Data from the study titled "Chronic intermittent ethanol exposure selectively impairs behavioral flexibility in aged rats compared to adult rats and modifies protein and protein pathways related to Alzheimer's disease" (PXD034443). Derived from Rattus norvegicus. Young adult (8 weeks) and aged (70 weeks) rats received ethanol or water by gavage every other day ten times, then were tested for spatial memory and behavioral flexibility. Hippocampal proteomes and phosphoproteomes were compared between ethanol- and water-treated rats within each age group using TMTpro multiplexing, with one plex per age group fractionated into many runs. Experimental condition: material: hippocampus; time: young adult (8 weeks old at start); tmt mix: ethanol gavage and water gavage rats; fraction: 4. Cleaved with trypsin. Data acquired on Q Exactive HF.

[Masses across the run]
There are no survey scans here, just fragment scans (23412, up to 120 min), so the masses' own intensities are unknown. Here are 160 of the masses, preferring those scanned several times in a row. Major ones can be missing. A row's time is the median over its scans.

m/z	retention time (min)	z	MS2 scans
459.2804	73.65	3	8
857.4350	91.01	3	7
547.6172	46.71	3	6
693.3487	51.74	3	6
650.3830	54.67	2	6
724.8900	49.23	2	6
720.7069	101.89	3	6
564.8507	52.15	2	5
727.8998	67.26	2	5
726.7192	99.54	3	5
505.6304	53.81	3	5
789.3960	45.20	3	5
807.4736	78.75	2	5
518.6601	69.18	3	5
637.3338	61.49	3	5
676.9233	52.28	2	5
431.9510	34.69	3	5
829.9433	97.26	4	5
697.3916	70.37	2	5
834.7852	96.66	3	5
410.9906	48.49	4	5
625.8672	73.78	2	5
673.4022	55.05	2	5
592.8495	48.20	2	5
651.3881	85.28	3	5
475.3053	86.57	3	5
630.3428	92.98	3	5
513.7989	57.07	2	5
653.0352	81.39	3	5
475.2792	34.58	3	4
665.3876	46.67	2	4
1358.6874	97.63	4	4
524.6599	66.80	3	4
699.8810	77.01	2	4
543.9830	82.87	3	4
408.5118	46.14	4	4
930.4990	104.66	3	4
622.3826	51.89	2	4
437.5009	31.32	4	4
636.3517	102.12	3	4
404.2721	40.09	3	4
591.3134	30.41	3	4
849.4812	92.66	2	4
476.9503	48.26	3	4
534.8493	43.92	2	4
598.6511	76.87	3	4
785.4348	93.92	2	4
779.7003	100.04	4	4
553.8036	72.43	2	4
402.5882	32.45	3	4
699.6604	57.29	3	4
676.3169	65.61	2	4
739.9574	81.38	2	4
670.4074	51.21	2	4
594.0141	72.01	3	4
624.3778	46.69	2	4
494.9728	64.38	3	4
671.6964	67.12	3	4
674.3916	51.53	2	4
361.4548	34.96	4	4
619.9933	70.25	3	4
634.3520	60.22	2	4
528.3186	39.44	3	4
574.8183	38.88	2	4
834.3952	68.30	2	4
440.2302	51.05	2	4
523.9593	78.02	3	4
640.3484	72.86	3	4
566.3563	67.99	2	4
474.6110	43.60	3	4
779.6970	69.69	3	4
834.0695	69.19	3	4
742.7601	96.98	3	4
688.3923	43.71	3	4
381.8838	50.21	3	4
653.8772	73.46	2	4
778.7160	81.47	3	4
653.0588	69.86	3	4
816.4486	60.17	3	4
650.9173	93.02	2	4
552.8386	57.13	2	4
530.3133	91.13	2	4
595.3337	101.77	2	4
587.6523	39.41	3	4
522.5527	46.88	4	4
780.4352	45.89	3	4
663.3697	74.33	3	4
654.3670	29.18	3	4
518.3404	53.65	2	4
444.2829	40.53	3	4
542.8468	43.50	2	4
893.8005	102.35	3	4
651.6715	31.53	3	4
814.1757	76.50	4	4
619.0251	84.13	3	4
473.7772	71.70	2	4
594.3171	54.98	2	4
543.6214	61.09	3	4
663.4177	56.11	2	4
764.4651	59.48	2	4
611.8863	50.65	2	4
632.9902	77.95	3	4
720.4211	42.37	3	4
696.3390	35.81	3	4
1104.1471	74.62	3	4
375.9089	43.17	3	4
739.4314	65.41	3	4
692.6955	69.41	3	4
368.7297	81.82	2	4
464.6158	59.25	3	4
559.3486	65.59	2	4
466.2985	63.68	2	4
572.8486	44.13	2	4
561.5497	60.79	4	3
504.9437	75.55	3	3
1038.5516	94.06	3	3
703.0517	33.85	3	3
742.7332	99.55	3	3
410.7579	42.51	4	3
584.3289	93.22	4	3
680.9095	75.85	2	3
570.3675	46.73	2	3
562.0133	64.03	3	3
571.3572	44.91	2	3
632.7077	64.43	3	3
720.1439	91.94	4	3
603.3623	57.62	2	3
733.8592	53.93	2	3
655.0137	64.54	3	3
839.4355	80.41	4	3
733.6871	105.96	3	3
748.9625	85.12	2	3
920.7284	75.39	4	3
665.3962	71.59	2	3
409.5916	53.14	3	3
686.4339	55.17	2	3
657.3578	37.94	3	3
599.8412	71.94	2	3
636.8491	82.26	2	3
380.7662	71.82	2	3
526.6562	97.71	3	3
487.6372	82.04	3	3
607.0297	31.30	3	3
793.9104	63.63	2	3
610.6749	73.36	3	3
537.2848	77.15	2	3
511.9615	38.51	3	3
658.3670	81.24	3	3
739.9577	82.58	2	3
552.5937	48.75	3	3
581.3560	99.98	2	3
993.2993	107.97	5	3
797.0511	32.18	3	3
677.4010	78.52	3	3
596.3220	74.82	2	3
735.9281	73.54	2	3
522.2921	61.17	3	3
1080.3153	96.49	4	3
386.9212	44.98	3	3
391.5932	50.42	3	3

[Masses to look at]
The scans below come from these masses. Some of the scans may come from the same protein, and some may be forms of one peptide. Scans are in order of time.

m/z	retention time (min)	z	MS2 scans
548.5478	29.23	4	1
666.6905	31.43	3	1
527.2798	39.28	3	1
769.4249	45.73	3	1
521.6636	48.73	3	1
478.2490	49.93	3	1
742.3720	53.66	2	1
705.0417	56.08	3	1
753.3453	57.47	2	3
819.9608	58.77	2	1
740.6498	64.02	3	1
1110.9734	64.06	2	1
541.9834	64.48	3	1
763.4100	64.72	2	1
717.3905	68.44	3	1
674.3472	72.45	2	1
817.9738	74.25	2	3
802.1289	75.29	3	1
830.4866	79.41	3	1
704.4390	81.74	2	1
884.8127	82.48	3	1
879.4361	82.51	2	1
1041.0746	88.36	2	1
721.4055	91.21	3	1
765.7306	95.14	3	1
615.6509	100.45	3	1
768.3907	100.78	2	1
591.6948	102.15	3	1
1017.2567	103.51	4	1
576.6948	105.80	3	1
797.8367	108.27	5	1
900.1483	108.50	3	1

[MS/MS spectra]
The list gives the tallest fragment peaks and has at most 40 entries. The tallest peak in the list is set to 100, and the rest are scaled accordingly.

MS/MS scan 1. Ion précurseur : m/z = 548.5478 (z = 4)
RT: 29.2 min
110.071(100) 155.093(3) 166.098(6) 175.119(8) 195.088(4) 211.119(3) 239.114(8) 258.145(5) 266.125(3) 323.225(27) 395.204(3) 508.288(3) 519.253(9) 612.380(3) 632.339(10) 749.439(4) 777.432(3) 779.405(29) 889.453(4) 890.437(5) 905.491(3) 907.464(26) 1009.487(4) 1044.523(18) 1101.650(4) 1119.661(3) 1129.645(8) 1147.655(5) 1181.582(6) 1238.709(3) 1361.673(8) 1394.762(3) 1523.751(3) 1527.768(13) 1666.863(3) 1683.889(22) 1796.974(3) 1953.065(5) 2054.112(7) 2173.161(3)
Matches:
1. (tmtpro)-HTGVIPTHHQFITNER - 90%
From: Sorbin and SH3 domain containing 1 (Sorbs1, A0ABK0LDC1)
Interpreted peaks: 175.119 -> y(1), 519.253 -> y(4), 632.339 -> y(5), 779.405 -> y(6), 907.464 -> y(7), 1044.523 -> y(8), 1181.582 -> y(9), 1147.655 -> b(8), 889.453 -> y(7)-H2O, 890.437 -> y(7)-NH3, 1361.673 -> y(11)-H2O, 1129.645 -> b(8)-H2O, 1394.762 -> b(10)-H2O, 1119.661 -> a(8), 211.119 -> internal TH-CO, 239.114 -> internal TH, 258.145 -> internal TGV, 266.125 -> internal HQ, 110.071 -> imm H

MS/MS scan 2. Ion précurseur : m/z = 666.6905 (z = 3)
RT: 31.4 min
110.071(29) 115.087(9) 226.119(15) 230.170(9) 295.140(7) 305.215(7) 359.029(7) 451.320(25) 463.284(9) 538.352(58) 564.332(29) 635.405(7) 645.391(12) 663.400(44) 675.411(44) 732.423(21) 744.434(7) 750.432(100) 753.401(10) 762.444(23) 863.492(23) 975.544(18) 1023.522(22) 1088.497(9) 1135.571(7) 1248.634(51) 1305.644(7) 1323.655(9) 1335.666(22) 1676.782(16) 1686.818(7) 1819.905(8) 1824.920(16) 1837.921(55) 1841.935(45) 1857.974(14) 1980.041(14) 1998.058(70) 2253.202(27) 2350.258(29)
Matches:
1. (tmtpro)-SATVSPQC(cam)TSHSK(tmtpro) - 99%
From: Sorbin and SH3 domain containing 1 (Sorbs1, A0ABK0LDC1)
Interpreted peaks: 451.320 -> y(1), 538.352 -> y(2), 675.411 -> y(3), 762.444 -> y(4), 863.492 -> y(5), 1023.522 -> y(6), 1248.634 -> y(8), 1335.666 -> y(9), 463.284 -> b(2), 564.332 -> b(3), 663.400 -> b(4), 750.432 -> b(5), 975.544 -> b(7), 1135.571 -> b(8), 1323.655 -> b(10), 744.434 -> y(4)-H2O, 645.391 -> b(4)-H2O, 732.423 -> b(5)-H2O, 1305.644 -> b(10)-H2O, 635.405 -> a(4), 1998.058 -> prec, 226.119 -> internal PQ, 110.071 -> imm H, 305.215 -> whole tag

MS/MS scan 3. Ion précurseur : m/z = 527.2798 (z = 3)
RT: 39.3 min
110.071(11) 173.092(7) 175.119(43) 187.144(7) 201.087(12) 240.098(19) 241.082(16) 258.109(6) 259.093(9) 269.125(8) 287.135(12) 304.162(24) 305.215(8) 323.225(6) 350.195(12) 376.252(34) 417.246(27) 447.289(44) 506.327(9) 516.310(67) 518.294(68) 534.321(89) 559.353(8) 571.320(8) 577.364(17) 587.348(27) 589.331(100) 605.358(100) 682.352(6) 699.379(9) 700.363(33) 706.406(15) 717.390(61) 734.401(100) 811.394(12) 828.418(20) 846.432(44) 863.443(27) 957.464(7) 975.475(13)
Matches:
1. (tmtpro)-AASAEEQATIER - 99%
From: Small ribosomal subunit protein uS7m (Mrps7, Q5I0K8)
Interpreted peaks: 175.119 -> y(1), 304.162 -> y(2), 417.246 -> y(3), 518.294 -> y(4), 589.331 -> y(5), 717.390 -> y(6), 846.432 -> y(7), 975.475 -> y(8), 376.252 -> b(1), 447.289 -> b(2), 534.321 -> b(3), 605.358 -> b(4), 734.401 -> b(5), 863.443 -> b(6), 287.135 -> y(2)-NH3, 571.320 -> y(5)-H2O, 699.379 -> y(6)-H2O, 700.363 -> y(6)-NH3, 350.195 -> y(6)-H2O 2+, 828.418 -> y(7)-H2O, 957.464 -> y(8)-H2O, 516.310 -> b(3)-H2O, 587.348 -> b(4)-H2O, 506.327 -> a(3), 577.364 -> a(4), 706.406 -> a(5), 173.092 -> internal AT, 201.087 -> internal AE, 240.098 -> internal EQ-H2O, 241.082 -> internal EE-H2O, 258.109 -> internal EQ, 259.093 -> internal EE, 305.215 -> whole tag

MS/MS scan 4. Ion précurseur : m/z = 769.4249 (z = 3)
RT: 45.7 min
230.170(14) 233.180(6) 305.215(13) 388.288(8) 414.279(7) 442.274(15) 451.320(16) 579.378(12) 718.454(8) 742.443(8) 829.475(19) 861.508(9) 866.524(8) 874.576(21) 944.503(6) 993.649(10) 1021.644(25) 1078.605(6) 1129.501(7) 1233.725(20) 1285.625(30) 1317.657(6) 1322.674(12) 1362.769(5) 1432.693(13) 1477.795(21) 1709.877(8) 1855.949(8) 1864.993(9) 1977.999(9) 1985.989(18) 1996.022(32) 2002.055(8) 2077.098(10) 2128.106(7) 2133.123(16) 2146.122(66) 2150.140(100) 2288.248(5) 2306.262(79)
Matches:
1. (tmtpro)-HK(tmtpro)FPDEDSYQK(tmtpro) - 99%
From: Phosphofurin acidic cluster sorting protein 1 (Pacs1, O88588)
Interpreted peaks: 451.320 -> y(1), 579.378 -> y(2), 742.443 -> y(3), 829.475 -> y(4), 944.503 -> y(5), 1285.625 -> y(8), 1432.693 -> y(9), 1864.993 -> y(10), 442.274 -> b(1), 874.576 -> b(2), 1021.644 -> b(3), 1233.725 -> b(5), 1362.769 -> b(6), 1477.795 -> b(7), 1855.949 -> b(10), 1709.877 -> b(9)-H2O, 414.279 -> a(1), 993.649 -> a(3), 2306.262 -> prec, 305.215 -> whole tag

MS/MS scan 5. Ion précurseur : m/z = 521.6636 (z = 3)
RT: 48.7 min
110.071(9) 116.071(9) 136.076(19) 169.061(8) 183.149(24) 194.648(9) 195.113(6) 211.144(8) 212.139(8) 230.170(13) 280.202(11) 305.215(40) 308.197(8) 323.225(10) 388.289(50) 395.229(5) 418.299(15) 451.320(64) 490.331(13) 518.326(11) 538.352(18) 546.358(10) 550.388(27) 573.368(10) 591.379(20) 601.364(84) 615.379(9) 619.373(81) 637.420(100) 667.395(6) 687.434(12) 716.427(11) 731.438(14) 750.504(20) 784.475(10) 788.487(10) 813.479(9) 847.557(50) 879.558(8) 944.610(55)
Matches:
1. EGK(tmtpro)PPISVK(tmtpro) - 99%
From: AP-1 complex subunit mu-1 (Ap1m1, Q32Q06)
Interpreted peaks: 451.320 -> y(1), 550.388 -> y(2), 637.420 -> y(3), 750.504 -> y(4), 847.557 -> y(5), 944.610 -> y(6), 619.373 -> b(3), 716.427 -> b(4), 813.479 -> b(5), 169.061 -> b(2)-H2O, 601.364 -> b(3)-H2O, 591.379 -> a(3), 183.149 -> internal PI-CO, 195.113 -> internal PP, 211.144 -> internal PI, 308.197 -> internal PPI, 395.229 -> internal PPIS, 490.331 -> internal GK(tmtpro), 305.215 -> whole tag

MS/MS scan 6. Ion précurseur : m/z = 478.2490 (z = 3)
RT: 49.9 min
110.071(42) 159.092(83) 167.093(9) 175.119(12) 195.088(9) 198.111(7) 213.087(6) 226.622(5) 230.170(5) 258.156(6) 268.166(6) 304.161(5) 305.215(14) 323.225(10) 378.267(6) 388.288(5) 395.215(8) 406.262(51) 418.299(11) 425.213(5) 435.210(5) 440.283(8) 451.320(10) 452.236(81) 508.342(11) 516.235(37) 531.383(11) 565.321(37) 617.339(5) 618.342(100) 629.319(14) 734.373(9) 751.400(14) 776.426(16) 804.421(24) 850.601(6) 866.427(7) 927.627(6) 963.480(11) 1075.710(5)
Matches:
1. (tmtpro)-TPDWLGHM(ox)R - 99%
From: Phosphofurin acidic cluster sorting protein 1 (Pacs1, O88588)
Interpreted peaks: 175.119 -> y(1), 516.235 -> y(4), 629.319 -> y(5), 406.262 -> b(1), 618.342 -> b(3), 804.421 -> b(4), 258.156 -> y(2)-CH4SO, 395.215 -> y(3)-CH4SO, 452.236 -> y(4)-CH4SO, 565.321 -> y(5)-CH4SO, 751.400 -> y(6)-CH4SO, 866.427 -> y(7)-CH4SO, 963.480 -> y(8)-CH4SO, 378.267 -> a(1), 776.426 -> a(4), 167.093 -> internal GH-CO, 195.088 -> internal GH, 213.087 -> internal PD, 110.071 -> imm H, 159.092 -> imm W, 305.215 -> whole tag

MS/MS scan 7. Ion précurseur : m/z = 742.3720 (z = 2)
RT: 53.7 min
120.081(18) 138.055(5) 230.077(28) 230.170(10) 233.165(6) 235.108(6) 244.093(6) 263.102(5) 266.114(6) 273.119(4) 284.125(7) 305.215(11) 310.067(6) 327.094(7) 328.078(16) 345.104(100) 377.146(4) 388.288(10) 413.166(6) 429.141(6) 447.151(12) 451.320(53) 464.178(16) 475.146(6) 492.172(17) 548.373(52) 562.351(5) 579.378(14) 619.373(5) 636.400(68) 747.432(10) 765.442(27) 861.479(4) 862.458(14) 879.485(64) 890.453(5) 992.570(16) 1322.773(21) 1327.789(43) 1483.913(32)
Matches:
1. DNDFINEGQK(tmtpro) - 50%
2. DNDFLNEGQK(tmtpro) - 50%
The sequence fits with Ile and with Leu.
From: Phosphatidylinositol 5-phosphate 4-kinase type-2 beta (Pip4k2b, O88377) (or a close relative)
Interpreted peaks for the leading candidate: 451.320 -> y(1), 579.378 -> y(2), 636.400 -> y(3), 765.442 -> y(4), 879.485 -> y(5), 992.570 -> y(6), 230.077 -> b(2), 345.104 -> b(3), 492.172 -> b(4), 562.351 -> y(2)-NH3, 619.373 -> y(3)-NH3, 747.432 -> y(4)-H2O, 861.479 -> y(5)-H2O, 862.458 -> y(5)-NH3, 327.094 -> b(3)-H2O, 328.078 -> b(3)-NH3, 475.146 -> b(4)-NH3, 464.178 -> a(4), 235.108 -> internal DF-CO, 244.093 -> internal NE, 263.102 -> internal DF, 377.146 -> internal NDF, 120.081 -> imm F, 305.215 -> whole tag

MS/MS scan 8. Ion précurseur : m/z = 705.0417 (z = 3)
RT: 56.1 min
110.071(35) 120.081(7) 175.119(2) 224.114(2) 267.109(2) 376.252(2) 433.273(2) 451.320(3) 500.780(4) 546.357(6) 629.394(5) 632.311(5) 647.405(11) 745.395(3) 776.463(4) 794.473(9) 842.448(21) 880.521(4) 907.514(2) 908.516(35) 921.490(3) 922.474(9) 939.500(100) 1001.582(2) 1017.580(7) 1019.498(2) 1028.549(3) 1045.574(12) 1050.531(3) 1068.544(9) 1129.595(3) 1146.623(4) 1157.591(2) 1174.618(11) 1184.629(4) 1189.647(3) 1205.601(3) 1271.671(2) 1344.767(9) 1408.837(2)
Matches:
1. (tmtpro)-AGLTFNHEPPLSQNQR - 99%
From: Protein MON2 homolog (Mon2, D3ZCG3)
Interpreted peaks: 175.119 -> y(1), 632.311 -> y(5), 745.395 -> y(6), 842.448 -> y(7), 939.500 -> y(8), 1068.544 -> y(9), 1205.601 -> y(10), 376.252 -> b(1), 433.273 -> b(2), 546.357 -> b(3), 647.405 -> b(4), 794.473 -> b(5), 908.516 -> b(6), 1045.574 -> b(7), 1174.618 -> b(8), 1271.671 -> b(9), 921.490 -> y(8)-H2O, 922.474 -> y(8)-NH3, 1050.531 -> y(9)-H2O, 629.394 -> b(4)-H2O, 776.463 -> b(5)-H2O, 1028.549 -> b(7)-NH3, 1157.591 -> b(8)-NH3, 880.521 -> a(6), 1017.580 -> a(7), 1146.623 -> a(8), 267.109 -> internal HE, 110.071 -> imm H, 120.081 -> imm F

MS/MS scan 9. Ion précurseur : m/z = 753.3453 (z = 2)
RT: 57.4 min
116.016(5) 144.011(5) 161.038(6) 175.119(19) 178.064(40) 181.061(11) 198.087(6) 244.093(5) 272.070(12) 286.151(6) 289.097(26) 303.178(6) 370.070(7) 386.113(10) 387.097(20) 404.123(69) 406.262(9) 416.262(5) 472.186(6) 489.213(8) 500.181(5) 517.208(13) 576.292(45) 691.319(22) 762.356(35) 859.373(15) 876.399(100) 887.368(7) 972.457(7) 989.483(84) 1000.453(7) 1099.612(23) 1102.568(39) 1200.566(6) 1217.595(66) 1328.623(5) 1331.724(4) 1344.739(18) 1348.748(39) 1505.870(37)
Matches: unassigned

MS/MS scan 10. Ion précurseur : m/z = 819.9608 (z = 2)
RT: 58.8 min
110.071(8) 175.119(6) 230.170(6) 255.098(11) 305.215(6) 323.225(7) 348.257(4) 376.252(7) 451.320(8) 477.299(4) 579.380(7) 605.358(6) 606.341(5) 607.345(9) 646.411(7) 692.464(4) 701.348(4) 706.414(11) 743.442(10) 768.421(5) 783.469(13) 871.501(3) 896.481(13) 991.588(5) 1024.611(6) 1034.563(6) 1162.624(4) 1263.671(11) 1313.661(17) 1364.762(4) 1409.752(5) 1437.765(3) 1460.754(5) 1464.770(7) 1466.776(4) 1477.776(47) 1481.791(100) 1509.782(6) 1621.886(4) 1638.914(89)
Matches:
1. (tmtpro)-ATQYQPLTASVR - 99%
From: Protein 4.2 (Epb42, A6HPL9)
Interpreted peaks: 175.119 -> y(1), 743.442 -> y(7), 871.501 -> y(8), 1034.563 -> y(9), 1162.624 -> y(10), 1263.671 -> y(11), 376.252 -> b(1), 477.299 -> b(2), 605.358 -> b(3), 768.421 -> b(4), 896.481 -> b(5), 348.257 -> a(1), 1638.914 -> prec, 305.215 -> whole tag

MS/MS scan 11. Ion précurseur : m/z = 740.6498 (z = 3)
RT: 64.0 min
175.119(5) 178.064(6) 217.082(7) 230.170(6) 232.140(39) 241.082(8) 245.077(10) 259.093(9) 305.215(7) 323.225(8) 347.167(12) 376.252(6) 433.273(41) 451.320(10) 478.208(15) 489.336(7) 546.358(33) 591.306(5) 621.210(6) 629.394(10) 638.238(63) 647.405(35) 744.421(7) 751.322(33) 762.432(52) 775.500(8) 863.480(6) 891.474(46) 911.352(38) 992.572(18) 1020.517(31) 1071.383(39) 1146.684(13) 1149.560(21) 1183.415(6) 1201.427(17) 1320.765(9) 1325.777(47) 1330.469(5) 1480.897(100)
Matches:
1. (tmtpro)-QLTDEEEC(cam)C(cam)IC(cam)MDGR - 99%
From: RING finger protein 141 (Rnf141, Q6IV57)
Interpreted peaks: 175.119 -> y(1), 232.140 -> y(2), 347.167 -> y(3), 478.208 -> y(4), 638.238 -> y(5), 751.322 -> y(6), 911.352 -> y(7), 1071.383 -> y(8), 433.273 -> b(1), 546.358 -> b(2), 647.405 -> b(3), 762.432 -> b(4), 891.474 -> b(5), 1020.517 -> b(6), 1149.560 -> b(7), 621.210 -> y(5)-NH3, 629.394 -> b(3)-H2O, 744.421 -> b(4)-H2O, 863.480 -> a(5), 217.082 -> internal TD, 241.082 -> internal EE-H2O, 245.077 -> internal DE, 259.093 -> internal EE, 305.215 -> whole tag

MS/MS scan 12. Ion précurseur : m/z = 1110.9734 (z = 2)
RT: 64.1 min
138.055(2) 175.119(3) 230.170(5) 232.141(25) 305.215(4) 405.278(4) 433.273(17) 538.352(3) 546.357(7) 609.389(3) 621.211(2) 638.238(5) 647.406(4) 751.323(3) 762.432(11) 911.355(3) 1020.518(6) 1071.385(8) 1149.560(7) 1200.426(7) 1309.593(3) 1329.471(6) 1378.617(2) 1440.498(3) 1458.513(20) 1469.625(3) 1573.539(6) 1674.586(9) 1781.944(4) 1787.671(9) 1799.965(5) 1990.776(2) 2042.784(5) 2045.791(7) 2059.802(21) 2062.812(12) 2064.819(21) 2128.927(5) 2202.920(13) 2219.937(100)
Matches:
1. (tmtpro)-QLTDEEEC(cam)C(cam)IC(cam)MDGR with an M+1 precursor - 99%
From: RING finger protein 141 (Rnf141, Q6IV57)
Interpreted peaks: 175.119 -> y(1), 232.141 -> y(2), 638.238 -> y(5), 751.323 -> y(6), 911.355 -> y(7), 1071.385 -> y(8), 1200.426 -> y(9), 1329.471 -> y(10), 1458.513 -> y(11), 1573.539 -> y(12), 1674.586 -> y(13), 1787.671 -> y(14), 433.273 -> b(1), 546.357 -> b(2), 647.406 -> b(3), 762.432 -> b(4), 1020.518 -> b(6), 1149.560 -> b(7), 1309.593 -> b(8), 1469.625 -> b(9), 621.211 -> y(5)-NH3, 1440.498 -> y(11)-H2O, 405.278 -> a(1), 2219.937 -> prec, 305.215 -> whole tag

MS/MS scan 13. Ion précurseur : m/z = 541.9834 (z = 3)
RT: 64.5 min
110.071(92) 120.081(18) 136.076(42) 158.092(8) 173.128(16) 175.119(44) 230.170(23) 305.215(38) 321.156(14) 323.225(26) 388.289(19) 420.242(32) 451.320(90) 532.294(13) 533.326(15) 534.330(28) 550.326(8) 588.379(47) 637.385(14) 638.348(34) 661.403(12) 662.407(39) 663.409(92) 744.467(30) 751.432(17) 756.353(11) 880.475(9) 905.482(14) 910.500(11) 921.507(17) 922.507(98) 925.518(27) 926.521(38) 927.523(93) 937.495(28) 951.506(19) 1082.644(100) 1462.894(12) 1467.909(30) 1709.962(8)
Matches:
1. (tmtpro)-FGELEGVHK(tmtpro) - 99%
From: Cytidine and dCMP deaminase domain-containing protein 1 (Cdadc1, A0ABK0LUG3)
Interpreted peaks: 451.320 -> y(1), 588.379 -> y(2), 744.467 -> y(4), 638.348 -> b(3), 751.432 -> b(4), 880.475 -> b(5), 937.495 -> b(6), 110.071 -> imm H, 120.081 -> imm F, 305.215 -> whole tag

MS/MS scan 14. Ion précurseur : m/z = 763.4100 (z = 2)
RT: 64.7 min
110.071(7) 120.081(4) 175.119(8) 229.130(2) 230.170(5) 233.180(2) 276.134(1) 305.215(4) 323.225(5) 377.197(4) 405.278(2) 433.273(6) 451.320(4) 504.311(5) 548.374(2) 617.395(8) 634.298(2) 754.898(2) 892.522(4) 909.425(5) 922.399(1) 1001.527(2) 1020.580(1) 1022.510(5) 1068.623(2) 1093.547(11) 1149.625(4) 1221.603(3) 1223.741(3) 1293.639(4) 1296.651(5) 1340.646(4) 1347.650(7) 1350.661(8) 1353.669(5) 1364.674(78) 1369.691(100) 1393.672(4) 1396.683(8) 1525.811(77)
Matches:
1. (tmtpro)-QALFQQEMAR - 99%
From: Transmembrane prolyl 4-hydroxylase (P4htm, A6I372)
Interpreted peaks: 175.119 -> y(1), 377.197 -> y(3), 634.298 -> y(5), 909.425 -> y(7), 1022.510 -> y(8), 1093.547 -> y(9), 433.273 -> b(1), 504.311 -> b(2), 617.395 -> b(3), 892.522 -> b(5), 1020.580 -> b(6), 1149.625 -> b(7), 229.130 -> y(2)-NH3, 405.278 -> a(1), 754.898 -> prec-NH3 2+, 1525.811 -> prec, 120.081 -> imm F, 305.215 -> whole tag

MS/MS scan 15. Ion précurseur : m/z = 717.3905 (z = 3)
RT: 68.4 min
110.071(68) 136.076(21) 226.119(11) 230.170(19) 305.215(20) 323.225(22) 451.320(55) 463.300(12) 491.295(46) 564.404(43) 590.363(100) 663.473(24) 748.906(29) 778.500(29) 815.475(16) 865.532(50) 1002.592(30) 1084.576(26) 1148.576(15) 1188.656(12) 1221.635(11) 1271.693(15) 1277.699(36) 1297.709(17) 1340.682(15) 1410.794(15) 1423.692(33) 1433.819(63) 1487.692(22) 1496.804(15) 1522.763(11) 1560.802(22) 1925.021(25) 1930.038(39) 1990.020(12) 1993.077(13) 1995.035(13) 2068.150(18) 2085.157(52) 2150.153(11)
Matches:
1. (tmtpro)-WVPQM(ox)ADHSDVLK(tmtpro) - 99%
From: Hydroxymethylglutaryl-CoA lyase, mitochondrial (Hmgcl, P97519)
Interpreted peaks: 451.320 -> y(1), 564.404 -> y(2), 663.473 -> y(3), 778.500 -> y(4), 865.532 -> y(5), 1002.592 -> y(6), 1188.656 -> y(8), 1560.802 -> y(11), 491.295 -> b(1), 590.363 -> b(2), 815.475 -> b(4), 1148.576 -> b(7), 1487.692 -> b(10), 1271.693 -> y(9)-CH4SO, 1496.804 -> y(11)-CH4SO, 1084.576 -> b(7)-CH4SO, 1221.635 -> b(8)-CH4SO, 1423.692 -> b(10)-CH4SO, 1522.763 -> b(11)-CH4SO, 463.300 -> a(1), 2150.153 -> prec, 226.119 -> internal PQ, 110.071 -> imm H, 305.215 -> whole tag

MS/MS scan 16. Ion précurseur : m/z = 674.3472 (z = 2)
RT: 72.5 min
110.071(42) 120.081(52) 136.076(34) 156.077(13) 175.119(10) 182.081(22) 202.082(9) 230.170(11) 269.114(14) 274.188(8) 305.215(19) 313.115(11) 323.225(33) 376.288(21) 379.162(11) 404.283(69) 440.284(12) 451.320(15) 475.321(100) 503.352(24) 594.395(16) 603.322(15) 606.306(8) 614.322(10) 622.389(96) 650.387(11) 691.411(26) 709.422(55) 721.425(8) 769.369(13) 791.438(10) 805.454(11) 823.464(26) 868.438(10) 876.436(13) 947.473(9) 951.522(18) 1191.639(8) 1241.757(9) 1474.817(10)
Matches:
1. (tmtpro)-VAFSNQQSY - 99%
From: Cytoplasmic polyadenylation element binding protein 2 (Cpeb2, A0ABK0LST5)
Interpreted peaks: 182.081 -> y(1), 269.114 -> y(2), 404.283 -> b(1), 475.321 -> b(2), 622.389 -> b(3), 709.422 -> b(4), 823.464 -> b(5), 951.522 -> b(6), 379.162 -> y(3)-H2O, 691.411 -> b(4)-H2O, 805.454 -> b(5)-H2O, 376.288 -> a(1), 594.395 -> a(3), 202.082 -> internal SN, 120.081 -> imm F, 136.076 -> imm Y, 305.215 -> whole tag

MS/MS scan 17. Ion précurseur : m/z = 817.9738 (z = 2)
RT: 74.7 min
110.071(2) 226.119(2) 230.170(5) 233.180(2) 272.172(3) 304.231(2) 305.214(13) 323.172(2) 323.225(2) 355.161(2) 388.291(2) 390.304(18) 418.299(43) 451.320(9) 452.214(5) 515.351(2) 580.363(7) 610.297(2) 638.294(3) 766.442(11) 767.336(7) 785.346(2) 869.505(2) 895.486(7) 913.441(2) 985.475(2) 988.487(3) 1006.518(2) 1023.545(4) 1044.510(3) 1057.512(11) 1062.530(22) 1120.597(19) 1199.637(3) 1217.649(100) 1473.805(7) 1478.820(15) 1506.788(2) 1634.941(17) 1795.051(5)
Matches:
1. (tmtpro)-LPPQEWEK(tmtpro) - 99%
From: Alpha-1,3/1,6-mannosyltransferase ALG2 (Alg2, A6KJG8)
Interpreted peaks: 451.320 -> y(1), 580.363 -> y(2), 766.442 -> y(3), 895.486 -> y(4), 1023.545 -> y(5), 1120.597 -> y(6), 1217.649 -> y(7), 418.299 -> b(1), 515.351 -> b(2), 869.505 -> b(5), 1006.518 -> y(5)-NH3, 1199.637 -> y(7)-H2O, 390.304 -> a(1), 1634.941 -> prec, 226.119 -> internal PQ, 323.172 -> internal PPQ, 355.161 -> internal PQE, 452.214 -> internal PPQE, 638.294 -> internal PPQEW, 767.336 -> internal PPQEWE, 305.214 -> whole tag

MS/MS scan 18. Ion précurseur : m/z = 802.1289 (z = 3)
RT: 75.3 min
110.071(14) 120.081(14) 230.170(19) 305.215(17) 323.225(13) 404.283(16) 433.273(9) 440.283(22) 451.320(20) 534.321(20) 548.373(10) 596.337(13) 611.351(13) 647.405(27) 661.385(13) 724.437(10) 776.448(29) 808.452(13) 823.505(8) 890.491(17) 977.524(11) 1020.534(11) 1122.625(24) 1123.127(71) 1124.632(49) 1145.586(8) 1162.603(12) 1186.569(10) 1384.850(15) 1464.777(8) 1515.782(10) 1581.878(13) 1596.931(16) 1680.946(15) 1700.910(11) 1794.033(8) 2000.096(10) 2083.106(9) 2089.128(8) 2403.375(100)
Matches:
1. (tmtpro)-VAGEFPDK(tmtpro)EVIC(cam)K(tmtpro) - 99%
From: RNA pseudouridine synthase domain containing 2 (Rpusd2, D4ACD4)
Interpreted peaks: 451.320 -> y(1), 611.351 -> y(2), 724.437 -> y(3), 823.505 -> y(4), 1384.850 -> y(6), 1596.931 -> y(8), 404.283 -> b(1), 661.385 -> b(4), 808.452 -> b(5), 1020.534 -> b(7), 1581.878 -> b(9), 1680.946 -> b(10), 1794.033 -> b(11), 776.448 -> internal DK(tmtpro)EV, 120.081 -> imm F, 305.215 -> whole tag

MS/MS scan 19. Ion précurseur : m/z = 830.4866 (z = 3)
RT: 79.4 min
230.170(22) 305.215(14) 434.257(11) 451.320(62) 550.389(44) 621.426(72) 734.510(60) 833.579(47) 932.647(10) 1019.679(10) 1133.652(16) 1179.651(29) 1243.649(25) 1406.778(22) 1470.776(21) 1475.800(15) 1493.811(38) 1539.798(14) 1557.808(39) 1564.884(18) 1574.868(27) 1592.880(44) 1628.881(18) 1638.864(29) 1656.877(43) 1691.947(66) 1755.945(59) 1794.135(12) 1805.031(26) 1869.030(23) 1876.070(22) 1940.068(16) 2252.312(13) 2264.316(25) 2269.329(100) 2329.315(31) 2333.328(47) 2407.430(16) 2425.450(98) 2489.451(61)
Matches:
1. (tmtpro)-EM(ox)DK(tmtpro)DLNSVVIAVK(tmtpro) - 99%
From: Phosphofurin acidic cluster sorting protein 1 (Pacs1, O88588)
Interpreted peaks: 451.320 -> y(1), 550.389 -> y(2), 621.426 -> y(3), 734.510 -> y(4), 833.579 -> y(5), 932.647 -> y(6), 1019.679 -> y(7), 1794.135 -> y(11), 434.257 -> b(1), 1243.649 -> b(5), 1470.776 -> b(7), 1557.808 -> b(8), 1656.877 -> b(9), 1755.945 -> b(10), 1869.030 -> b(11), 1940.068 -> b(12), 1179.651 -> b(5)-CH4SO, 1406.778 -> b(7)-CH4SO, 1493.811 -> b(8)-CH4SO, 1539.798 -> b(8)-H2O, 1592.880 -> b(9)-CH4SO, 1638.864 -> b(9)-H2O, 1691.947 -> b(10)-CH4SO, 1805.031 -> b(11)-CH4SO, 1876.070 -> b(12)-CH4SO, 1628.881 -> a(9), 2489.451 -> prec, 305.215 -> whole tag

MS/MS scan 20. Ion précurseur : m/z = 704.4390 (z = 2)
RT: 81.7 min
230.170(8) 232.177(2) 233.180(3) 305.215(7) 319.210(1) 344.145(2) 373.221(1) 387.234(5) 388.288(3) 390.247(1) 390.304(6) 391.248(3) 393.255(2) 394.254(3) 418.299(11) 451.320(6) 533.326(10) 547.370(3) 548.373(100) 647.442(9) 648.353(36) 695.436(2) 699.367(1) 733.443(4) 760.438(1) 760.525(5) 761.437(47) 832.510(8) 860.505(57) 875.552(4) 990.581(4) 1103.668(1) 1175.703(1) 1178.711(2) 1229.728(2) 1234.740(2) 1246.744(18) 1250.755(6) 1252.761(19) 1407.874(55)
Matches:
1. (tmtpro)-IDDLVPK(tmtpro) - 99%
From: Alpha-1,3/1,6-mannosyltransferase ALG2 (Alg2, A6KJG8)
Interpreted peaks: 451.320 -> y(1), 548.373 -> y(2), 647.442 -> y(3), 760.525 -> y(4), 875.552 -> y(5), 990.581 -> y(6), 418.299 -> b(1), 533.326 -> b(2), 648.353 -> b(3), 761.437 -> b(4), 860.505 -> b(5), 390.304 -> a(1), 733.443 -> a(4), 832.510 -> a(5), 695.436 -> prec-H2O 2+, 1407.874 -> prec, 344.145 -> internal DDL, 305.215 -> whole tag

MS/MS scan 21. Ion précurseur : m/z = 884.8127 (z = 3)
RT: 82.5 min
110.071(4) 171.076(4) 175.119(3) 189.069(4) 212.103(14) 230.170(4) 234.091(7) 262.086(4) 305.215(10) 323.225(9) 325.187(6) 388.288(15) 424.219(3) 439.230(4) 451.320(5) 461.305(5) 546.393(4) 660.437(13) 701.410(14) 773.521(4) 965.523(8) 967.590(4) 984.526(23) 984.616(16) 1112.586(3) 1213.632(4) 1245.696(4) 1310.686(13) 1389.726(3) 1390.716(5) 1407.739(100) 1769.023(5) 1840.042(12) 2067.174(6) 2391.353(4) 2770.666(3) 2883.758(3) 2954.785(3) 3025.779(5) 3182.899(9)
Matches:
1. C(cam)TPNINLK(tmtpro)PPTQPADQLVWR - 99%
From: 85/88 kDa calcium-independent phospholipase A2 (Pla2g6, P97570)
Interpreted peaks: 175.119 -> y(1), 701.410 -> y(5), 984.526 -> y(8), 1112.586 -> y(9), 1213.632 -> y(10), 1310.686 -> y(11), 1407.739 -> y(12), 1840.042 -> y(13), 2067.174 -> y(15), 2391.353 -> y(18), 262.086 -> b(2), 1245.696 -> b(8), 1389.726 -> y(12)-H2O, 1390.716 -> y(12)-NH3, 234.091 -> a(2), 212.103 -> internal PN, 325.187 -> internal PNI, 424.219 -> internal PPTQ, 439.230 -> internal PNIN, 546.393 -> internal LK(tmtpro), 660.437 -> internal NLK(tmtpro), 773.521 -> internal INLK(tmtpro), 984.616 -> internal PNINLK(tmtpro), 305.215 -> whole tag

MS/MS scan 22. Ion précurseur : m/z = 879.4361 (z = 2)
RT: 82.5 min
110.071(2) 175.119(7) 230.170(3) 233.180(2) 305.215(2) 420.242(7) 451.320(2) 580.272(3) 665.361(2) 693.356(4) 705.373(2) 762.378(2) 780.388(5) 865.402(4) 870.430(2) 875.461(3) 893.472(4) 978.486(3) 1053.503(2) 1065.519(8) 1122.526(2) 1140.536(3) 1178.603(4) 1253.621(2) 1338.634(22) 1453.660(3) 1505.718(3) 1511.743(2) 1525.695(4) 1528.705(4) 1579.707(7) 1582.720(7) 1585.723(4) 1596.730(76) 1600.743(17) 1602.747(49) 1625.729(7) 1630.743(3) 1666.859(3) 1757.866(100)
Matches:
1. (tmtpro)-DC(cam)LSLC(cam)SLC(cam)AVR - 99%
From: Proenkephalin-B (Pdyn, P06300)
Interpreted peaks: 175.119 -> y(1), 705.373 -> y(6), 865.402 -> y(7), 978.486 -> y(8), 1065.519 -> y(9), 1178.603 -> y(10), 1338.634 -> y(11), 420.242 -> b(1), 580.272 -> b(2), 693.356 -> b(3), 780.388 -> b(4), 893.472 -> b(5), 1053.503 -> b(6), 1140.536 -> b(7), 1253.621 -> b(8), 762.378 -> b(4)-H2O, 875.461 -> b(5)-H2O, 1122.526 -> b(7)-H2O, 665.361 -> a(3), 870.430 -> prec-H2O 2+, 1757.866 -> prec, 305.215 -> whole tag

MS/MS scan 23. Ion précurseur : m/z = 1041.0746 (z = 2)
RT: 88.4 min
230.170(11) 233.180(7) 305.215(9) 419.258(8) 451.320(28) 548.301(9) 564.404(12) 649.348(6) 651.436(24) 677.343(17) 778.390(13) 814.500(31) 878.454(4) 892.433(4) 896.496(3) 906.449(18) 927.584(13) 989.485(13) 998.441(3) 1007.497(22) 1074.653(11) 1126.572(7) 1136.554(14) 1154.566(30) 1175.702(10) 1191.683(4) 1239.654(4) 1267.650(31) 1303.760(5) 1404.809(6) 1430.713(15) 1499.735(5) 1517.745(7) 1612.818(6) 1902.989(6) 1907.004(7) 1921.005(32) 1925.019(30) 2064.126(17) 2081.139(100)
Matches:
1. (tmtpro)-NEETQTFIYSLK(tmtpro) - 99%
From: Fibronectin type III and SPRY domain-containing protein 1 (Fsd1, A0A9K3Y875)
Interpreted peaks: 451.320 -> y(1), 564.404 -> y(2), 651.436 -> y(3), 814.500 -> y(4), 927.584 -> y(5), 1074.653 -> y(6), 1175.702 -> y(7), 1303.760 -> y(8), 1404.809 -> y(9), 419.258 -> b(1), 548.301 -> b(2), 677.343 -> b(3), 778.390 -> b(4), 906.449 -> b(5), 1007.497 -> b(6), 1154.566 -> b(7), 1267.650 -> b(8), 1430.713 -> b(9), 1517.745 -> b(10), 989.485 -> b(6)-H2O, 1136.554 -> b(7)-H2O, 1499.735 -> b(10)-H2O, 1612.818 -> b(11)-H2O, 649.348 -> a(3), 878.454 -> a(5), 1126.572 -> a(7), 1239.654 -> a(8), 2081.139 -> prec, 305.215 -> whole tag

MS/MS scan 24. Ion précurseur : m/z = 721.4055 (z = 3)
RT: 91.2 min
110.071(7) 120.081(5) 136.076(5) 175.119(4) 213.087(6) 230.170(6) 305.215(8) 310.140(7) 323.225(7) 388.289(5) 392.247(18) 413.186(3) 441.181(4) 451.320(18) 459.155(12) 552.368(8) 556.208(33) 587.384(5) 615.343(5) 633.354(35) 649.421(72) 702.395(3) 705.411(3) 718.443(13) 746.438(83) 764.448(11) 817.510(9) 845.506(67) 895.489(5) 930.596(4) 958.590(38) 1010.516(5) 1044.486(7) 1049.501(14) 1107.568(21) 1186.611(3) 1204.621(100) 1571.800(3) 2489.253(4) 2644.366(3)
Matches:
1. (tmtpro)-SPSGLVLPPDMDPTK(tmtpro) - 99%
From: Sorbin and SH3 domain containing 1 (Sorbs1, A0ABK0LDC1)
Interpreted peaks: 451.320 -> y(1), 552.368 -> y(2), 649.421 -> y(3), 764.448 -> y(4), 895.489 -> y(5), 1010.516 -> y(6), 1107.568 -> y(7), 1204.621 -> y(8), 392.247 -> b(1), 633.354 -> b(4), 746.438 -> b(5), 845.506 -> b(6), 958.590 -> b(7), 1186.611 -> y(8)-H2O, 615.343 -> b(4)-H2O, 718.443 -> a(5), 817.510 -> a(6), 930.596 -> a(7), 213.087 -> internal PD, 310.140 -> internal PPD, 441.181 -> internal PPDM, 459.155 -> internal PDMD, 556.208 -> internal PPDMD, 305.215 -> whole tag

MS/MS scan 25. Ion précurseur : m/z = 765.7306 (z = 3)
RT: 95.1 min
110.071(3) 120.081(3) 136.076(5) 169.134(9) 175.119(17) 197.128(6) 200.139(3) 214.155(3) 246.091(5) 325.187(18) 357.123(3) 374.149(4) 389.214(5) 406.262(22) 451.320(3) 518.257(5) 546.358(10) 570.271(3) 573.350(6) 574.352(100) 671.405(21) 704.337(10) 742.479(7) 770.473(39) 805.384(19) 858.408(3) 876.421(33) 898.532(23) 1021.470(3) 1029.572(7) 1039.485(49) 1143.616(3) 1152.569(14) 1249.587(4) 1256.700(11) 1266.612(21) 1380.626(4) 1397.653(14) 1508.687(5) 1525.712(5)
Matches:
1. (tmtpro)-TPAPVQMNLYATWEVDR - 99%
From: Phosphofurin acidic cluster sorting protein 1 (Pacs1, O88588)
Interpreted peaks: 175.119 -> y(1), 389.214 -> y(3), 518.257 -> y(4), 704.337 -> y(5), 805.384 -> y(6), 876.421 -> y(7), 1039.485 -> y(8), 1152.569 -> y(9), 1266.612 -> y(10), 1397.653 -> y(11), 1525.712 -> y(12), 406.262 -> b(1), 574.352 -> b(3), 671.405 -> b(4), 770.473 -> b(5), 898.532 -> b(6), 1029.572 -> b(7), 1143.616 -> b(8), 1256.700 -> b(9), 858.408 -> y(7)-H2O, 1021.470 -> y(8)-H2O, 1249.587 -> y(10)-NH3, 1380.626 -> y(11)-NH3, 1508.687 -> y(12)-NH3, 546.358 -> a(3), 742.479 -> a(5), 169.134 -> internal PV-CO, 197.128 -> internal PV, 246.091 -> internal MN, 325.187 -> internal PVQ, 374.149 -> internal QMN, 570.271 -> internal PVQMN, 136.076 -> imm Y

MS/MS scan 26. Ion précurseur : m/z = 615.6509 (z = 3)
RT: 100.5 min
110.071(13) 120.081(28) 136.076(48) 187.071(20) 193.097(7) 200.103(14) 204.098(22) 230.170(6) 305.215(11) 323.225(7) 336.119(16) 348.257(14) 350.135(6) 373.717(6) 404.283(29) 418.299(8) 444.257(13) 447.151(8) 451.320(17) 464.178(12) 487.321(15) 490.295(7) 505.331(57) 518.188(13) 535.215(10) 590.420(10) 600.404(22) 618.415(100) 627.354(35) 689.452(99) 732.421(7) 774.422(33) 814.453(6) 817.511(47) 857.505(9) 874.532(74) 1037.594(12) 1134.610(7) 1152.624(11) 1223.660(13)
Matches:
1. (tmtpro)-VTIAQGYDALSSMAN - 99%
From: proton-translocating NAD(P)(+) transhydrogenase (Nnt, A0A8I6A0P0)
Interpreted peaks: 204.098 -> y(2), 404.283 -> b(1), 505.331 -> b(2), 618.415 -> b(3), 689.452 -> b(4), 817.511 -> b(5), 874.532 -> b(6), 1037.594 -> b(7), 1152.624 -> b(8), 1223.660 -> b(9), 187.071 -> y(2)-NH3, 487.321 -> b(2)-H2O, 600.404 -> b(3)-H2O, 857.505 -> b(6)-NH3, 1134.610 -> b(8)-H2O, 590.420 -> a(3), 200.103 -> internal AQ, 336.119 -> internal GYD, 350.135 -> internal YDA, 464.178 -> internal QGYD, 136.076 -> imm Y, 305.215 -> whole tag

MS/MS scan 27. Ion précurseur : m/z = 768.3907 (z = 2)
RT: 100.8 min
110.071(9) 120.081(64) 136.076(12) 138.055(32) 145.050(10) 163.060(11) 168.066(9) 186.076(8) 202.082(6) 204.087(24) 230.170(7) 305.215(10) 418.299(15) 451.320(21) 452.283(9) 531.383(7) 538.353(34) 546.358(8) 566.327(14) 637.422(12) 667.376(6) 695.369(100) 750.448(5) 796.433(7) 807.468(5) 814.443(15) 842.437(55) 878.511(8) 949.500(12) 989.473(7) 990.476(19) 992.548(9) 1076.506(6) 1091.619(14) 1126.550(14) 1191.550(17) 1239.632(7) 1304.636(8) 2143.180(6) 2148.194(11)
Matches:
1. (tmtpro)-FNEFM(ox)SNILT - 98%
From: Phosphatidylinositol 5-phosphate 4-kinase type-2 beta (Pip4k2b, O88377)
Interpreted peaks: 452.283 -> b(1), 566.327 -> b(2), 695.369 -> b(3), 842.437 -> b(4), 989.473 -> b(5), 1076.506 -> b(6), 1126.550 -> b(7)-CH4SO, 1239.632 -> b(8)-CH4SO, 667.376 -> a(3), 814.443 -> a(4), 120.081 -> imm F, 305.215 -> whole tag

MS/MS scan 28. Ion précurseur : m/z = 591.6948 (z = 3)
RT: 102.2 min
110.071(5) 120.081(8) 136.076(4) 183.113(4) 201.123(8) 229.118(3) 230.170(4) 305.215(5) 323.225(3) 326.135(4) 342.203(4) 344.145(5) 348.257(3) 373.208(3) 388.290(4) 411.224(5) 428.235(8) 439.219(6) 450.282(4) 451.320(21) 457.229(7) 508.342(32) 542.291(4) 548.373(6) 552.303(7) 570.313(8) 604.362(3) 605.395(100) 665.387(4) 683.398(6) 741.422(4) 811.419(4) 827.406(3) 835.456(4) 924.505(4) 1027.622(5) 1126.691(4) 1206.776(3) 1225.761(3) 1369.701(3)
Matches:
1. EVDILISTALIPGK(tmtpro) - 99%
From: proton-translocating NAD(P)(+) transhydrogenase (Nnt, A0A8I6A0P0)
Interpreted peaks: 451.320 -> y(1), 508.342 -> y(2), 605.395 -> y(3), 229.118 -> b(2), 344.145 -> b(3), 457.229 -> b(4), 570.313 -> b(5), 683.398 -> b(6), 326.135 -> b(3)-H2O, 439.219 -> b(4)-H2O, 552.303 -> b(5)-H2O, 665.387 -> b(6)-H2O, 924.505 -> b(9)-H2O, 201.123 -> a(2), 342.203 -> internal DIL, 373.208 -> internal ISTA, 305.215 -> whole tag

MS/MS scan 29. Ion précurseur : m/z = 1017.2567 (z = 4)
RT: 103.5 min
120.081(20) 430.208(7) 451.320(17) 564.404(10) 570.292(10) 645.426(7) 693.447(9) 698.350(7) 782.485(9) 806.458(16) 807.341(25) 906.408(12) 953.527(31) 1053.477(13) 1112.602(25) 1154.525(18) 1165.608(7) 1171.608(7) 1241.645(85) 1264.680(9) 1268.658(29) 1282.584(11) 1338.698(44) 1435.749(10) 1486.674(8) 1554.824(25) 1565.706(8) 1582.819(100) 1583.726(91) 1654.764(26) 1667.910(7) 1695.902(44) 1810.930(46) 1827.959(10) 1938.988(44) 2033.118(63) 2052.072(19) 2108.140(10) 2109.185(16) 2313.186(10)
Matches:
1. (tmtpro)-VQIHSQDEPPFIDQLGFGVAPGFQTFVSC(cam)QEQR - 99%
From: Acid-sensing ion channel 1 (Asic1, P55926)
Interpreted peaks: 807.341 -> y(6), 906.408 -> y(7), 1053.477 -> y(8), 1154.525 -> y(9), 1282.584 -> y(10), 1486.674 -> y(12), 1583.726 -> y(13), 1654.764 -> y(14), 645.426 -> b(3), 782.485 -> b(4), 1112.602 -> b(7), 1241.645 -> b(8), 1338.698 -> b(9), 1435.749 -> b(10), 1582.819 -> b(11), 1695.902 -> b(12), 1810.930 -> b(13), 1938.988 -> b(14), 2052.072 -> b(15), 2313.186 -> b(18), 1565.706 -> y(13)-H2O, 1554.824 -> a(11), 1667.910 -> a(12), 430.208 -> internal PGFQ, 570.292 -> internal PPFID, 698.350 -> internal PPFIDQ, 120.081 -> imm F

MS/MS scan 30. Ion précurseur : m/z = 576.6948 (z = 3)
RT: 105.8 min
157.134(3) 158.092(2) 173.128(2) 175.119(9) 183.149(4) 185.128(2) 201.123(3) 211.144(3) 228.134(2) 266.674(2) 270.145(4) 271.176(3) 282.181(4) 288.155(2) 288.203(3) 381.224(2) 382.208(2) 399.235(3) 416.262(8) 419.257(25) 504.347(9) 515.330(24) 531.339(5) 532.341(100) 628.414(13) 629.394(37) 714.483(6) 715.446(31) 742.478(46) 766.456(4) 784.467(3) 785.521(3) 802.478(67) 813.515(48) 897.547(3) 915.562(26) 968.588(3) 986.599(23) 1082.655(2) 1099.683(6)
Matches:
1. (tmtpro)-NLPLALSSLVQLR - 99%
From: Alpha-1,3/1,6-mannosyltransferase ALG2 (Alg2, A6KJG8)
Interpreted peaks: 175.119 -> y(1), 288.203 -> y(2), 416.262 -> y(3), 515.330 -> y(4), 628.414 -> y(5), 715.446 -> y(6), 802.478 -> y(7), 915.562 -> y(8), 986.599 -> y(9), 1099.683 -> y(10), 419.257 -> b(1), 532.341 -> b(2), 629.394 -> b(3), 742.478 -> b(4), 813.515 -> b(5), 158.092 -> y(1)-NH3, 271.176 -> y(2)-NH3, 399.235 -> y(3)-NH3, 784.467 -> y(7)-H2O, 897.547 -> y(8)-H2O, 968.588 -> y(9)-H2O, 1082.655 -> b(8)-H2O, 504.347 -> a(2), 714.483 -> a(4), 785.521 -> a(5), 157.134 -> internal LA-CO, 173.128 -> internal LS-CO, 183.149 -> internal LP-CO, 185.128 -> internal LA, 201.123 -> internal LS, 211.144 -> internal LP, 228.134 -> internal VQ, 270.145 -> internal LSS-H2O, 282.181 -> internal PLA, 288.155 -> internal LSS

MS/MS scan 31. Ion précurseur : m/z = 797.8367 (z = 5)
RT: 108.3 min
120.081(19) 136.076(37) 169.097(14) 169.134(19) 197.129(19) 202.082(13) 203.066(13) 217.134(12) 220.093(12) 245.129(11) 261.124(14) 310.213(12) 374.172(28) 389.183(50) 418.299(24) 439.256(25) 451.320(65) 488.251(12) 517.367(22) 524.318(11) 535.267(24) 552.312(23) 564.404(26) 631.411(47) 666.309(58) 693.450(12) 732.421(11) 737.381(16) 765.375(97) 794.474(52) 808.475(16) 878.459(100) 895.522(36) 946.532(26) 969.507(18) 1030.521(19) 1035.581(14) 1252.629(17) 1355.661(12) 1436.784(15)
Matches:
1. (tmtpro)-DDMVLPFEPVPVLEIPGIGNLPAVTVC(cam)DELK(tmtpro) - 90%
From: Leucine--tRNA ligase, cytoplasmic (Lars1, Q5PPJ6)
Interpreted peaks: 451.320 -> y(1), 564.404 -> y(2), 693.450 -> y(3), 808.475 -> y(4), 535.267 -> b(2), 666.309 -> b(3), 765.375 -> b(4), 878.459 -> b(5), 737.381 -> a(4), 310.213 -> internal VLP, 374.172 -> internal PFE, 439.256 -> internal PVLE, 552.312 -> internal PGIGNL, 120.081 -> imm F

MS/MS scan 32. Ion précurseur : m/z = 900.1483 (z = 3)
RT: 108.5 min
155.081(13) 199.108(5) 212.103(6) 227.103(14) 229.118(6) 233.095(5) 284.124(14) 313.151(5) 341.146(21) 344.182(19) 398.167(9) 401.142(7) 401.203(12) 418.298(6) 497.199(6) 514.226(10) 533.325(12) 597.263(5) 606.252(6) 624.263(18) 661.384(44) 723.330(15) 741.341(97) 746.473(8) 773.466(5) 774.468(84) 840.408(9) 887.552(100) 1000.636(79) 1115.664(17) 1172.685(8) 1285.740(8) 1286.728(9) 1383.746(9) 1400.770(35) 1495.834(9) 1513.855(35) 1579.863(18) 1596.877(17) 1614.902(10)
Matches:
1. (tmtpro)-LDQILLN(deam)GNNITMLVPGGEGPEV - 99%
From: U6 snRNA-associated Sm-like protein LSm5 (Lsm5, A6K112)
Interpreted peaks: 344.182 -> y(3), 401.203 -> y(4), 741.341 -> y(8), 840.408 -> y(9), 418.298 -> b(1), 533.325 -> b(2), 661.384 -> b(3), 774.468 -> b(4), 887.552 -> b(5), 1000.636 -> b(6), 1115.664 -> b(7), 1172.685 -> b(8), 1286.728 -> b(9), 1400.770 -> b(10), 1513.855 -> b(11), 1614.902 -> b(12), 229.118 -> y(2)-H2O, 723.330 -> y(8)-H2O, 1383.746 -> b(10)-NH3, 1495.834 -> b(11)-H2O, 1596.877 -> b(12)-H2O, 746.473 -> a(4), 155.081 -> internal PG, 199.108 -> internal PE-CO, 212.103 -> internal PGG, 227.103 -> internal PE, 233.095 -> internal TM, 284.124 -> internal EGP, 341.146 -> internal PGGE, 398.167 -> internal PGGEG, 401.142 -> internal N(deam)GNN

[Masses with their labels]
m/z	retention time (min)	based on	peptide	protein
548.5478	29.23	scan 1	(tmtpro)-HTGVIPTHHQFITNER	Sorbs1
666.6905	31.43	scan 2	(tmtpro)-SATVSPQC(cam)TSHSK(tmtpro)	Sorbs1
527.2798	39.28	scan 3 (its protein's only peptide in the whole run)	(tmtpro)-AASAEEQATIER	Mrps7 (rests on one peptide)
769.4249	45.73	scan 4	(tmtpro)-HK(tmtpro)FPDEDSYQK(tmtpro)	Pacs1
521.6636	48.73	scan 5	EGK(tmtpro)PPISVK(tmtpro)	Ap1m1
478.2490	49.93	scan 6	(tmtpro)-TPDWLGHM(ox)R	Pacs1
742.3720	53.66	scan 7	DNDFINEGQK(tmtpro) (I or L uncertain)	Pip4k2b (or a close relative)
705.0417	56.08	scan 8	(tmtpro)-AGLTFNHEPPLSQNQR	Mon2
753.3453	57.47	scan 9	no label	-
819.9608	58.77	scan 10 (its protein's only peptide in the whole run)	(tmtpro)-ATQYQPLTASVR	Epb42 (rests on one peptide)
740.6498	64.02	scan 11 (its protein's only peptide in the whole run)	(tmtpro)-QLTDEEEC(cam)C(cam)IC(cam)MDGR	Rnf141 (rests on one peptide)
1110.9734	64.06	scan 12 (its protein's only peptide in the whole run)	(tmtpro)-QLTDEEEC(cam)C(cam)IC(cam)MDGR with an M+1 precursor	Rnf141 (rests on one peptide)
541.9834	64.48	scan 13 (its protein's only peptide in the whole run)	(tmtpro)-FGELEGVHK(tmtpro)	Cdadc1 (rests on one peptide)
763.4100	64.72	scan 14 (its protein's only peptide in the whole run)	(tmtpro)-QALFQQEMAR	P4htm (rests on one peptide)
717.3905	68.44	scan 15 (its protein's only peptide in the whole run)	(tmtpro)-WVPQM(ox)ADHSDVLK(tmtpro)	Hmgcl (rests on one peptide)
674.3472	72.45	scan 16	(tmtpro)-VAFSNQQSY	Cpeb2
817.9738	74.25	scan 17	(tmtpro)-LPPQEWEK(tmtpro)	Alg2
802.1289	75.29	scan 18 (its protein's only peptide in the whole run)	(tmtpro)-VAGEFPDK(tmtpro)EVIC(cam)K(tmtpro)	Rpusd2 (rests on one peptide)
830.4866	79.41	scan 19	(tmtpro)-EM(ox)DK(tmtpro)DLNSVVIAVK(tmtpro)	Pacs1
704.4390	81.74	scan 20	(tmtpro)-IDDLVPK(tmtpro)	Alg2
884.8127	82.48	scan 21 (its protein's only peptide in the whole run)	C(cam)TPNINLK(tmtpro)PPTQPADQLVWR	Pla2g6 (rests on one peptide)
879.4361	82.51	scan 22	(tmtpro)-DC(cam)LSLC(cam)SLC(cam)AVR	Pdyn
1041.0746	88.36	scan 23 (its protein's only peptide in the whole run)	(tmtpro)-NEETQTFIYSLK(tmtpro)	Fsd1 (rests on one peptide)
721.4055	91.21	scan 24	(tmtpro)-SPSGLVLPPDMDPTK(tmtpro)	Sorbs1
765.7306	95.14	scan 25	(tmtpro)-TPAPVQMNLYATWEVDR	Pacs1
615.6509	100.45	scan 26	(tmtpro)-VTIAQGYDALSSMAN	Nnt
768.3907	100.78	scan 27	(tmtpro)-FNEFM(ox)SNILT	Pip4k2b
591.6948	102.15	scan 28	EVDILISTALIPGK(tmtpro)	Nnt
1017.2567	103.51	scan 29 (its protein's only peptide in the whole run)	(tmtpro)-VQIHSQDEPPFIDQLGFGVAPGFQTFVSC(cam)QEQR	Asic1 (rests on one peptide)
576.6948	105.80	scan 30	(tmtpro)-NLPLALSSLVQLR	Alg2
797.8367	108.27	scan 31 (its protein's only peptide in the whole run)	(tmtpro)-DDMVLPFEPVPVLEIPGIGNLPAVTVC(cam)DELK(tmtpro)	Lars1 (rests on one peptide)
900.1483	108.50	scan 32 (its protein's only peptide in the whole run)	(tmtpro)-LDQILLN(deam)GNNITMLVPGGEGPEV	Lsm5 (rests on one peptide)

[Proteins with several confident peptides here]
- Scans 1, 2 and 24: 3 peptides of Sorbin and SH3 domain containing 1 (Sorbs1, A0ABK0LDC1). These scans cover residues 48-62, 1079-1094 and 1267-1279 of its 1623 residues.
- Scans 4, 6, 19 and 25: 4 peptides of Phosphofurin acidic cluster sorting protein 1 (Pacs1, O88588). These scans cover residues 93-109, 131-144, 648-656 and 732-742 of its 961 residues.
- Scans 7 and 27: 2 peptides of Phosphatidylinositol 5-phosphate 4-kinase type-2 beta (Pip4k2b, O88377). These scans cover residues 240-249 and 407-416 of its 416 residues. 1 of the peptides could also come from a close relative.
- Scans 17, 20 and 30: 3 peptides of Alpha-1,3/1,6-mannosyltransferase ALG2 (Alg2, A6KJG8). These scans cover residues 216-222, 239-251 and 254-261 of its 415 residues.
- Scans 26 and 28: 2 peptides of proton-translocating NAD(P)(+) transhydrogenase (Nnt, A0A8I6A0P0). These scans cover residues 238-252 and 365-378 of its 1141 residues.